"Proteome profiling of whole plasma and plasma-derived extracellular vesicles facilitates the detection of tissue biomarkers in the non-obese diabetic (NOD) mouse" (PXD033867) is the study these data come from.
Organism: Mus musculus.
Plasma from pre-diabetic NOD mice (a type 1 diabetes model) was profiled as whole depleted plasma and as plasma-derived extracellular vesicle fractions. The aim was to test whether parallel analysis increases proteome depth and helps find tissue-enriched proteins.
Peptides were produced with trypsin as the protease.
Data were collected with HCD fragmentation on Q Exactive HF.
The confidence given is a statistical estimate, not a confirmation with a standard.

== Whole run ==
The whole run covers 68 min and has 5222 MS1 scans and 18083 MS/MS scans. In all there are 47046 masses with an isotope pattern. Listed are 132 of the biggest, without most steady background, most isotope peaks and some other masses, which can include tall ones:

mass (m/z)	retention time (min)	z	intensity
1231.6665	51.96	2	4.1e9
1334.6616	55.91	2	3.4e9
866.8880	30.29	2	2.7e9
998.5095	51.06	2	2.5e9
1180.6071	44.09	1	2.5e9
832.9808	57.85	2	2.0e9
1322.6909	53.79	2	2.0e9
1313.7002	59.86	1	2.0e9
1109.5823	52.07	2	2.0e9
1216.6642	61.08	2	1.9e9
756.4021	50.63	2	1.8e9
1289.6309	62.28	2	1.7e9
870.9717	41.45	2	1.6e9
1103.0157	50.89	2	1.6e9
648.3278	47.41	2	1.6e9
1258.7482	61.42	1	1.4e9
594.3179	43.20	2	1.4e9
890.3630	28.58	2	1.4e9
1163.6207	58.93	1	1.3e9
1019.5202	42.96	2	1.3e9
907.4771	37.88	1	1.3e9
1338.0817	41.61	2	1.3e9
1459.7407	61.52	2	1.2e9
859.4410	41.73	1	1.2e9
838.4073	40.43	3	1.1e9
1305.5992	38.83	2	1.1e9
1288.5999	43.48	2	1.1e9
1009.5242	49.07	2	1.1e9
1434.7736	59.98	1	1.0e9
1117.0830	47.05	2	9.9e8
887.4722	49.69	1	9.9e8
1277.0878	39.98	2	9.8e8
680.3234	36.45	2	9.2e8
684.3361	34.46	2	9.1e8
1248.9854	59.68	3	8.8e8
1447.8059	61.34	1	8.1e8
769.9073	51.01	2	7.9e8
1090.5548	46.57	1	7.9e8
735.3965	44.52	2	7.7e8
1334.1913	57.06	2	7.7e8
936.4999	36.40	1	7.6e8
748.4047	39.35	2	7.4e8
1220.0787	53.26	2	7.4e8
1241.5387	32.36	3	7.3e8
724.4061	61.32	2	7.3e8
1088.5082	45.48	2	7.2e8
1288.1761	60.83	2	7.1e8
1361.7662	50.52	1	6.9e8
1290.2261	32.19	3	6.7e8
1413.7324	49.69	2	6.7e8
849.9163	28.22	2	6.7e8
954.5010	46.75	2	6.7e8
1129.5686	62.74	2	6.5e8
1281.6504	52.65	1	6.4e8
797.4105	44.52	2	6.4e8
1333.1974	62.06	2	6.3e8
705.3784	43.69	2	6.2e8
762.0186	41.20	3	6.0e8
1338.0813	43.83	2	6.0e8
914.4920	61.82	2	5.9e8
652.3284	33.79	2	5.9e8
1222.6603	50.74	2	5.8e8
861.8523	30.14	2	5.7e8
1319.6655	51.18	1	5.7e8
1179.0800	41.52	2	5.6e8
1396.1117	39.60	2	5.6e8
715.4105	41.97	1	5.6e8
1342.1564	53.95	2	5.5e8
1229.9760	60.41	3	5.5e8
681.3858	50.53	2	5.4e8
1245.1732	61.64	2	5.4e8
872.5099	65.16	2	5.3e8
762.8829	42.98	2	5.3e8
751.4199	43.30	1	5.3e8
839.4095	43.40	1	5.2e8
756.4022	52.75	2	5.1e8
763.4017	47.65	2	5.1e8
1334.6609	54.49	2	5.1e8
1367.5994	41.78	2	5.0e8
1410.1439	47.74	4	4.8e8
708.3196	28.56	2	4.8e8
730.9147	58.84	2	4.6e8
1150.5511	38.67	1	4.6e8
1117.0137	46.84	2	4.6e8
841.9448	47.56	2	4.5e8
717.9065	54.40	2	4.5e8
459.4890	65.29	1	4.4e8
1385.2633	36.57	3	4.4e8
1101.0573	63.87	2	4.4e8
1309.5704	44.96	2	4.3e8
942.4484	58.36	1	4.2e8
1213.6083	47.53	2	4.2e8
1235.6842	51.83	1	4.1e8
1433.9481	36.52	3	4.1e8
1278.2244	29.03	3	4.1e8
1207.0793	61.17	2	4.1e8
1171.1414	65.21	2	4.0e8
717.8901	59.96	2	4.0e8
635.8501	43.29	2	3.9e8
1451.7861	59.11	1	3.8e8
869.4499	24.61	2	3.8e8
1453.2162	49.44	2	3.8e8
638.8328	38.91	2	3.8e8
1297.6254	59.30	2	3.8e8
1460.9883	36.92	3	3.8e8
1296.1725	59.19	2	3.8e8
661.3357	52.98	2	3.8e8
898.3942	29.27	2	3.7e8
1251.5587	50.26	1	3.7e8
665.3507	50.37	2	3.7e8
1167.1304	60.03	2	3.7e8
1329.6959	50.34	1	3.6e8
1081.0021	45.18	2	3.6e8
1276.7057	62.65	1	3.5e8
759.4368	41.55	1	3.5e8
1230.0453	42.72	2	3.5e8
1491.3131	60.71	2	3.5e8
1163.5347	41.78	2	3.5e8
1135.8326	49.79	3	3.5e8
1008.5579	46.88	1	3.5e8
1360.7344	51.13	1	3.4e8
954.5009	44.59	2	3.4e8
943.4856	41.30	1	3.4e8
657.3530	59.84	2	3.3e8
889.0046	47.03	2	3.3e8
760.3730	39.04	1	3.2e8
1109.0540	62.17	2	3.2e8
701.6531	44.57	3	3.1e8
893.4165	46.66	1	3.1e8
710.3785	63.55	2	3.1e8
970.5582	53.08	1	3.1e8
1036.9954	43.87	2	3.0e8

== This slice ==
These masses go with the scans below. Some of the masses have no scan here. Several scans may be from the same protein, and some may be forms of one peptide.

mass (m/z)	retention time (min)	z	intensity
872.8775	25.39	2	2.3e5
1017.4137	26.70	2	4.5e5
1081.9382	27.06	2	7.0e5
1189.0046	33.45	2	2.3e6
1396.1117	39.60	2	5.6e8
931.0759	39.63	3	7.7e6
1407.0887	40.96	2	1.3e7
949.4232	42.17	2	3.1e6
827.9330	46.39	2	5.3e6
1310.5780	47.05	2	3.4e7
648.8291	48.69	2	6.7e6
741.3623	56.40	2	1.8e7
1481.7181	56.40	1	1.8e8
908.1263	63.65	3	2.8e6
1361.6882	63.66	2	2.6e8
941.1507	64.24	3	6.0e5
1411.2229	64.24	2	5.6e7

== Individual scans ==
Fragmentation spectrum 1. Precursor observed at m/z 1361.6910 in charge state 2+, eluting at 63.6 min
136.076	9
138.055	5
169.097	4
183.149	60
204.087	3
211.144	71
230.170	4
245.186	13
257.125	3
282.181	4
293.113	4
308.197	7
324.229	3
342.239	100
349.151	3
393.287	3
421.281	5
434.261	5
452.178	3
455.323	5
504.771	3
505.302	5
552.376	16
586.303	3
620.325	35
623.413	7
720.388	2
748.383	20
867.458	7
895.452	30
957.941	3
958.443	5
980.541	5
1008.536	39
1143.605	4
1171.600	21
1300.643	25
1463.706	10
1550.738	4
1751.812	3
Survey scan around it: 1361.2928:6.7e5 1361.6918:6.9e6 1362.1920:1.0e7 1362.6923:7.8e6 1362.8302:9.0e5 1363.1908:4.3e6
Marked peaks: {"342.239": "y3", "211.144": "int PL", "183.149": "int PL-28", "1008.536": "b7", "620.325": "b4", "895.452": "b6", "1300.643": "b9", "1171.600": "b8", "748.383": "b5", "552.376": "y5", "245.186": "y2", "1463.706": "b10", "136.076": "imm. Y", "308.197": "int PLP", "867.458": "a6", "623.413": "y6", "421.281": "int PLPL", "980.541": "a7", "455.323": "y4", "505.302": "b3", "434.261": "b2", "1550.738": "b11", "1143.605": "a8", "293.113": "int YE", "230.170": "tag ion", "169.097": "int AP", "282.181": "int APL", "324.229": "y3-18", "349.151": "int YGQ", "1751.812": "b13", "257.125": "int GQA", "452.178": "int YSSN", "720.388": "a5"}
Likeliest peptide: (tmt)-GFADQFLYEYSSNYGQAPLPLL 99%
From: Vitamin D-binding protein (Gc, P21614)

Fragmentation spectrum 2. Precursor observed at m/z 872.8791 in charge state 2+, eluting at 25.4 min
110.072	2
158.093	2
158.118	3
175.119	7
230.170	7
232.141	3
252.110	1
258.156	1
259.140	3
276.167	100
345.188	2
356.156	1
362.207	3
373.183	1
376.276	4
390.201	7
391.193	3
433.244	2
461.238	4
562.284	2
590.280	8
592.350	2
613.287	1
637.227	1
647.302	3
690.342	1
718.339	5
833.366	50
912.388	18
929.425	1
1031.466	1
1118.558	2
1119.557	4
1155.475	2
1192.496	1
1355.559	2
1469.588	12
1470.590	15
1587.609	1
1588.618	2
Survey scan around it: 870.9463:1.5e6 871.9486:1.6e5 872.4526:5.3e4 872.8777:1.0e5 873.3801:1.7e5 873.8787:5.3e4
Marked peaks: {"276.167": "y2", "833.366": "b6", "912.388": "y7", "1470.590": "b11 isotope", "1469.588": "b11", "590.280": "b3", "230.170": "tag ion", "390.201": "b1", "175.119": "y1", "718.339": "b5", "461.238": "b2", "391.193": "y3", "362.207": "a1", "259.140": "y2-17", "647.302": "b4", "1355.559": "y12", "562.284": "a3", "158.093": "y1-17", "1155.475": "y10", "433.244": "a2", "690.342": "a5", "1031.466": "b8", "373.183": "y3-18", "637.227": "int PTC(cam)YD", "258.156": "y2-18"}
Likeliest peptide: (tmt)-C(cam)AEGADPTC(cam)YDTR 99%
From: Vitamin D-binding protein (Gc, P21614)

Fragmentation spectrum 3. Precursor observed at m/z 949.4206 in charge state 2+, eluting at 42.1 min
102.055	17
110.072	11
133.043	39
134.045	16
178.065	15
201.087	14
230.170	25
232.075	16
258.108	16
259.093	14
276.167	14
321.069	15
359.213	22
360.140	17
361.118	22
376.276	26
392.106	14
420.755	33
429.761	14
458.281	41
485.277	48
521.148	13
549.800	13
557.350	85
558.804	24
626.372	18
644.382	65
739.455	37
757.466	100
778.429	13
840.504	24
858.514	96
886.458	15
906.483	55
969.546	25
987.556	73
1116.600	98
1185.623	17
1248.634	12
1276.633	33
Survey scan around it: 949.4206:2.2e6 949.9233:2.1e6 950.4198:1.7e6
Marked peaks: {"757.466": "b5", "1116.600": "b8", "858.514": "b6", "557.350": "b3", "987.556": "b7", "644.382": "b4", "458.281": "b2", "133.043": "imm. C(cam)", "739.455": "b5-18", "1276.633": "b9", "969.546": "b7-18", "230.170": "tag ion", "840.504": "b6-18", "359.213": "b1", "361.118": "int C(cam)AE", "626.372": "b4-18", "102.055": "imm. E", "360.140": "int TEE", "232.075": "int C(cam)A", "258.108": "int AEG", "134.045": "y1", "321.069": "int C(cam)C(cam)", "201.087": "int AE", "392.106": "int C(cam)C(cam)A", "259.093": "int EE", "521.148": "int EC(cam)C(cam)A", "1248.634": "a9"}
Likeliest peptide: (tmt)-EVVSLTEEC(cam)C(cam)AEGAD 99%
From: Vitamin D-binding protein (Gc, P21614)

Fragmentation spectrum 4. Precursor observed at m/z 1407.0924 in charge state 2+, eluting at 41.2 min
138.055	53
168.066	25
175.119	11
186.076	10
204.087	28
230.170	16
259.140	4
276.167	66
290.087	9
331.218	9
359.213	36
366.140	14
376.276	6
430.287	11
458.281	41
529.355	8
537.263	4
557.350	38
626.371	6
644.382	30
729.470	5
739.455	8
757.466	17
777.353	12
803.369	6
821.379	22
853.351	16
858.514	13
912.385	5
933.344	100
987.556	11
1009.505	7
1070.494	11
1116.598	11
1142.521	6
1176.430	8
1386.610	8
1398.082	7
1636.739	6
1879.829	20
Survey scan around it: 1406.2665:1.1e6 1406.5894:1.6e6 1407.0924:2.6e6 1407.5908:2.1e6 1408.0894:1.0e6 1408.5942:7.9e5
Relative to scan 3, the neutral mass is about 915.34 Da heavier. Recurring here: scan 3's b1, b2, b3, b4, b5, b6, b7 and b8.
Marked peaks: {"276.167": "y2", "458.281": "b2", "557.350": "b3", "359.213": "b1", "644.382": "b4", "757.466": "b5", "230.170": "tag ion", "858.514": "b6", "1116.598": "b8", "987.556": "b7", "175.119": "y1", "430.287": "a2", "331.218": "a1", "739.455": "b5-18", "529.355": "a3", "1398.082": "p-18^2", "626.371": "b4-18", "1636.739": "b12", "912.385": "y7", "729.470": "a5", "259.140": "y2-17"}
Likeliest peptide: (tmt)-EVVSLTEEC(cam)C(cam)AEGADPTC(cam)YDTR with a sodium ion in place of a proton (+21.982 Da); the site is not settled 90%
From: Vitamin D-binding protein (Gc, P21614)

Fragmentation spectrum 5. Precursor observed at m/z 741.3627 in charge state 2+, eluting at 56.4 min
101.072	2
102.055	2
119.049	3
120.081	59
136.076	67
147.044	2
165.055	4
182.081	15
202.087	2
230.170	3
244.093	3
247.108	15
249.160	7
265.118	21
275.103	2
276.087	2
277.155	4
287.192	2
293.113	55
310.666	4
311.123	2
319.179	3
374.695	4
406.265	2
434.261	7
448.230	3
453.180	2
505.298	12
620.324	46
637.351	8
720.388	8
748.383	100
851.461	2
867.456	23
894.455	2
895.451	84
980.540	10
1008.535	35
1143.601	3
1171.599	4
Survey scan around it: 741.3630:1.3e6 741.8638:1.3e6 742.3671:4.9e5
Relative to scan 1, this peptide measures about 1240.66 Da lighter. Recurring here: that scan's b2, b3, b4, b5, b6, b7 and b8.
Marked peaks: {"748.383": "b5", "895.451": "b6", "136.076": "imm. Y", "120.081": "imm. F", "293.113": "y2-18", "620.324": "b4", "1008.535": "b7", "867.456": "a6", "182.081": "y1", "505.298": "b3", "980.540": "a7", "720.388": "a5", "434.261": "b2", "249.160": "int LY-28", "277.155": "int LY", "1171.599": "b8", "230.170": "tag ion", "244.093": "int DQ", "1143.601": "a8", "102.055": "imm. E", "287.192": "b1", "101.072": "imm. Q", "311.123": "y2", "406.265": "a2"}
Likeliest peptide: (tmt)-GFADQFLYEY 99%
From: Vitamin D-binding protein (Gc, P21614)

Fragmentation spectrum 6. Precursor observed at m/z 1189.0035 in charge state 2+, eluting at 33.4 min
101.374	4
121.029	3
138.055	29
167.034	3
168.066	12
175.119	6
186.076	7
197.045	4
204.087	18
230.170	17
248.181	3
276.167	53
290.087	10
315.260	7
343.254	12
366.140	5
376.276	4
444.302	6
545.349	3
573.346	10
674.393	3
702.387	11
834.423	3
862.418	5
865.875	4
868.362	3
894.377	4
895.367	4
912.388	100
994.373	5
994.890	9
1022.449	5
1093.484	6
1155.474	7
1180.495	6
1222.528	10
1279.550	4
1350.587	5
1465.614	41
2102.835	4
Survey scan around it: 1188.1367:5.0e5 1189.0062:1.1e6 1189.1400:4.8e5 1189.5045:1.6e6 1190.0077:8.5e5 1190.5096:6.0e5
Against scan 2, the neutral mass is about 632.25 Da heavier. Recurring here: scan 2's y1, y2, y7 and y10. Shifted by that mass: scan 2's b1 to 1022.449 (b6 here), b2 to 1093.484 (b7 here), b3 to 1222.528 (b8 here), b4 to 1279.550 (b9 here), b5 to 1350.587 (b10 here).
Marked peaks: {"912.388": "y7", "276.167": "y2", "1465.614": "b11", "230.170": "tag ion", "343.254": "b1", "702.387": "b4", "1222.528": "b8", "573.346": "b3", "1155.474": "y10", "315.260": "a1", "175.119": "y1", "1180.495": "p-17^2", "1093.484": "b7", "444.302": "b2", "862.418": "b5", "1022.449": "b6", "1350.587": "b10", "895.367": "y7-17", "894.377": "y7-18", "1279.550": "b9", "834.423": "a5", "674.393": "a4", "545.349": "a3"}
Likeliest peptide: (tmt)-LTEEC(cam)C(cam)AEGADPTC(cam)YDTR 99%
From: Vitamin D-binding protein (Gc, P21614)

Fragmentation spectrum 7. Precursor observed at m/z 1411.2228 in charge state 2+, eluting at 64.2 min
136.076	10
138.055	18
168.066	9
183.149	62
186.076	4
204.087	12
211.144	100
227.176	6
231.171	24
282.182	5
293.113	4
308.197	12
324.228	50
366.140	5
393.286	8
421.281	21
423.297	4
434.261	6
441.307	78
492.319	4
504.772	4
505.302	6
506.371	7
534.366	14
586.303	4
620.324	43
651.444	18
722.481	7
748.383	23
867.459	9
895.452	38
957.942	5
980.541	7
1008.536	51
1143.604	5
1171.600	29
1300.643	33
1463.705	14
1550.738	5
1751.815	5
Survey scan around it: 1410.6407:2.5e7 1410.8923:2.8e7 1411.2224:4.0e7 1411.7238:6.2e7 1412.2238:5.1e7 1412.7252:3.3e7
Against scan 1, this peptide measures about 99.06 Da heavier. Recurring here: scan 1's b5, b6, b7, b8, b9, b10, b11 and b13. Shifted by that mass: scan 1's y3 to 441.307 (y4 here), y5 to 651.444 (y6 here), y6 to 722.481 (y7 here).
Marked peaks: {"211.144": "int PL", "441.307": "y4", "183.149": "int PL-28", "1008.536": "b7", "324.228": "int LPL", "620.324": "b4", "895.452": "b6", "1300.643": "b9", "1171.600": "b8", "231.171": "y2", "748.383": "b5", "421.281": "int PLPL", "651.444": "y6", "1463.705": "b10", "534.366": "int PLPLL", "308.197": "int PLP", "136.076": "imm. Y", "867.459": "a6", "722.481": "y7", "980.541": "a7", "434.261": "b2", "505.302": "b3", "227.176": "int LL", "1550.738": "b11", "1143.604": "a8", "282.182": "int APL", "1751.815": "b13", "293.113": "int YE", "423.297": "y4-18"}
Likeliest peptide: (tmt)-GFADQFLYEYSSNYGQAPLPLLV 99%
From: Vitamin D-binding protein (Gc, P21614)

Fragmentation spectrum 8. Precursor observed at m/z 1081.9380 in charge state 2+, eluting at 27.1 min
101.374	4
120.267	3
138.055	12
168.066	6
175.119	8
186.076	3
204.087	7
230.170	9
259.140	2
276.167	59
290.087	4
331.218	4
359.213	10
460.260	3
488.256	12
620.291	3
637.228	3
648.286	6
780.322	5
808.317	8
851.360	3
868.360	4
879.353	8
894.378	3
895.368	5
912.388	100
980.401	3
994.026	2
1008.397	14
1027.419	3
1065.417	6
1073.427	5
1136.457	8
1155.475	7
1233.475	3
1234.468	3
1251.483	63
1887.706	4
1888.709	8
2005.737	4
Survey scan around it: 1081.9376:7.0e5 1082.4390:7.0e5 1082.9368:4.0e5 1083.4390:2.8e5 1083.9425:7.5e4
Compared with scan 6, this peptide measures about 214.13 Da lighter. Shared peaks include that scan's y1, y2, y7 and y10. Moved by the same mass: that scan's b3 to 359.213 (b1 here), b4 to 488.256 (b2 here), b5 to 648.286 (b3 here), b6 to 808.317 (b4 here), b7 to 879.353 (b5 here).
Marked peaks: {"912.388": "y7", "1251.483": "b9", "276.167": "y2", "1008.397": "b6", "488.256": "b2", "359.213": "b1", "230.170": "tag ion", "1888.709": "b14 isotope", "879.353": "b5", "175.119": "y1", "1136.457": "b8", "808.317": "b4", "1155.475": "y10", "1065.417": "b7", "648.286": "b3", "780.322": "a4", "895.368": "y7-17", "1073.427": "p-17^2", "1887.706": "b14", "331.218": "a1", "851.360": "a5", "460.260": "a2", "620.291": "a3", "894.378": "y7-18", "1027.419": "y8", "980.401": "a6", "1234.468": "b9-18 isotope", "1233.475": "b9-18", "637.228": "int PTC(cam)YD", "259.140": "y2-17"}
Likeliest peptide: (tmt)-EEC(cam)C(cam)AEGADPTC(cam)YDTR 99%
From: Vitamin D-binding protein (Gc, P21614)

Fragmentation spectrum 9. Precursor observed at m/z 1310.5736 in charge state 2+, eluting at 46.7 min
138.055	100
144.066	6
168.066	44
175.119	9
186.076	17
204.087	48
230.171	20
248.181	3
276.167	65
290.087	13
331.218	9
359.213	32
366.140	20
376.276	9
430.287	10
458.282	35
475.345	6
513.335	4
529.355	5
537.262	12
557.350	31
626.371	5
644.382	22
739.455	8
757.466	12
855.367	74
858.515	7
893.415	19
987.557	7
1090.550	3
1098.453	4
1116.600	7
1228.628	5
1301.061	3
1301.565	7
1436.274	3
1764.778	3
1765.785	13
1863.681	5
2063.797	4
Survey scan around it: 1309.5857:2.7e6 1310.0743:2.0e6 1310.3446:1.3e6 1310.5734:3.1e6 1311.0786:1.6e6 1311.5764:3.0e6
Against scan 4, this peptide measures about 193.04 Da lighter. Shared peaks include that scan's b3, b4, b5, b6, b7, b8, y1 and y2.
Marked peaks: {"855.367": "y7", "276.167": "y2", "458.282": "b2", "359.213": "b1", "557.350": "b3", "644.382": "b4", "230.171": "tag ion", "1765.785": "b15", "757.466": "b5", "430.287": "a2", "331.218": "a1", "175.119": "y1", "739.455": "b5-18", "858.515": "b6", "1301.565": "p-18^2", "987.557": "b7", "1116.600": "b8", "626.371": "b4-18", "529.355": "a3", "1863.681": "y17", "1098.453": "y10", "2063.797": "y19"}
Likeliest peptide: (tmt)-EVVSLTEECCAEGADPTCYDTR 99%
From: Vitamin D-binding protein (Gc, P21614)

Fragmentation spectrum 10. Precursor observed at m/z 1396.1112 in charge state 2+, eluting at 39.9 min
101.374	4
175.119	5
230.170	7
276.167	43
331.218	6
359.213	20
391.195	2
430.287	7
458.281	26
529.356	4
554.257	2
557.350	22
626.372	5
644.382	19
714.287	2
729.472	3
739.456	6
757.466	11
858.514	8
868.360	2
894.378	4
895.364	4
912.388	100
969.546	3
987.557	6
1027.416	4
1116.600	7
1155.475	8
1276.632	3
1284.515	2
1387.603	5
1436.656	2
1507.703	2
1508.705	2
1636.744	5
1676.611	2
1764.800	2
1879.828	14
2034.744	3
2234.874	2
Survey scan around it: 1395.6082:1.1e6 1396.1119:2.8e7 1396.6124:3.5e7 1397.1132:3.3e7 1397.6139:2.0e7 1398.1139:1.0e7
Against scan 9, the neutral mass is about 171.08 Da heavier. Recurring here: that scan's b3, b4, b5, b6, b7, b8, y1 and y2. Shifted by that mass: that scan's y17 to 2034.744, y19 to 2234.874.
Marked peaks: {"912.388": "y7", "276.167": "y2", "458.281": "b2", "557.350": "b3", "359.213": "b1", "644.382": "b4", "1879.828": "b15", "757.466": "b5", "1155.475": "y10", "858.514": "b6", "1116.600": "b8", "230.170": "tag ion", "430.287": "a2", "987.557": "b7", "739.456": "b5-18", "331.218": "a1", "1636.744": "b12", "626.372": "b4-18", "1387.603": "p-17^2", "175.119": "y1", "1027.416": "y8", "895.364": "y7-17", "529.356": "a3", "894.378": "y7-18", "729.472": "a5", "969.546": "b7-18", "1276.632": "b9", "2034.744": "y17", "714.287": "y5", "2234.874": "y19", "1436.656": "b10", "1764.800": "b14", "1284.515": "y11", "1508.705": "b11 isotope", "554.257": "y4", "391.195": "y3", "1507.703": "b11"}
Likeliest peptide: (tmt)-EVVSLTEEC(cam)C(cam)AEGADPTC(cam)YDTR 99%
From: Vitamin D-binding protein (Gc, P21614)

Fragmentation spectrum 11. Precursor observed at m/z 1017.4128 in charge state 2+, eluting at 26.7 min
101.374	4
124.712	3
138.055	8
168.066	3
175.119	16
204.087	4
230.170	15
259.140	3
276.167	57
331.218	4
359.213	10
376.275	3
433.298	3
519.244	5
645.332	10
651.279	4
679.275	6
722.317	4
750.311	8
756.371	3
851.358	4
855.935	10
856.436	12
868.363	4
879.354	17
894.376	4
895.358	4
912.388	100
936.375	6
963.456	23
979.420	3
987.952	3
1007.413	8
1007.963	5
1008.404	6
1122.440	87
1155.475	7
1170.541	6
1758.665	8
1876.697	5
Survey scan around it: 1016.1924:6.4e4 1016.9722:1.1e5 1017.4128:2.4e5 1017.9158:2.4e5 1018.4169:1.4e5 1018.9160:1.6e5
Relative to scan 8, this peptide measures about 129.05 Da lighter. The peaks in common include that scan's b1, y1, y2, y7 and y10. Moved by the same mass: that scan's b3 to 519.244 (b2 here), b4 to 679.275 (b3 here), b5 to 750.311 (b4 here), b6 to 879.354 (b5 here), b7 to 936.375 (b6 here).
Marked peaks: {"912.388": "y7", "1122.440": "b8", "276.167": "y2", "879.354": "b5", "175.119": "y1", "230.170": "tag ion", "359.213": "b1", "1758.665": "b13", "750.311": "b4", "1007.413": "b7", "1155.475": "y10", "1008.404": "p-18^2", "679.275": "b3", "936.375": "b6", "519.244": "b2", "651.279": "a3", "331.218": "a1", "851.358": "a5", "894.376": "y7-18", "722.317": "a4", "895.358": "y7-17", "259.140": "y2-17", "979.420": "a7"}
Likeliest peptide: (tmt)-EC(cam)C(cam)AEGADPTC(cam)YDTR 99%
From: Vitamin D-binding protein (Gc, P21614)

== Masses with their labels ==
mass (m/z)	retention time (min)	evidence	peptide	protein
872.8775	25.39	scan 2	(tmt)-C(cam)AEGADPTC(cam)YDTR	Gc
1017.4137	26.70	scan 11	(tmt)-EC(cam)C(cam)AEGADPTC(cam)YDTR	Gc
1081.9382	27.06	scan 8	(tmt)-EEC(cam)C(cam)AEGADPTC(cam)YDTR	Gc
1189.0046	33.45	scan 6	(tmt)-LTEEC(cam)C(cam)AEGADPTC(cam)YDTR	Gc
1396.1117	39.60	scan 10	(tmt)-EVVSLTEEC(cam)C(cam)AEGADPTC(cam)YDTR	Gc
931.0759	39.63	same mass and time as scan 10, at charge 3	(tmt)-EVVSLTEEC(cam)C(cam)AEGADPTC(cam)YDTR	Gc
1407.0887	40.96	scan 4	(tmt)-EVVSLTEEC(cam)C(cam)AEGADPTC(cam)YDTR with a sodium ion in place of a proton (+21.982 Da); the site is not settled	Gc
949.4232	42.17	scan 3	(tmt)-EVVSLTEEC(cam)C(cam)AEGAD	Gc
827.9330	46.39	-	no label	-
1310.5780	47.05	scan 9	(tmt)-EVVSLTEECCAEGADPTCYDTR	Gc
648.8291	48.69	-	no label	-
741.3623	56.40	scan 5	(tmt)-GFADQFLYEY	Gc
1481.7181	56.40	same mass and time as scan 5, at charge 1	(tmt)-GFADQFLYEY	Gc
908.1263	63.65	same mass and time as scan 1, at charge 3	(tmt)-GFADQFLYEYSSNYGQAPLPLL	Gc
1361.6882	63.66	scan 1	(tmt)-GFADQFLYEYSSNYGQAPLPLL	Gc
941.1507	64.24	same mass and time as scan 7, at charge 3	(tmt)-GFADQFLYEYSSNYGQAPLPLLV	Gc
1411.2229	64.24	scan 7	(tmt)-GFADQFLYEYSSNYGQAPLPLLV	Gc

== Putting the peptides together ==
- Scans 1, 2, 3, 4, 5, 6, 7, 8, 9, 10 and 11: 9 peptides of Vitamin D-binding protein (Gc, P21614). These scans cover residues 66-87 and 154-176 of its 476 residues.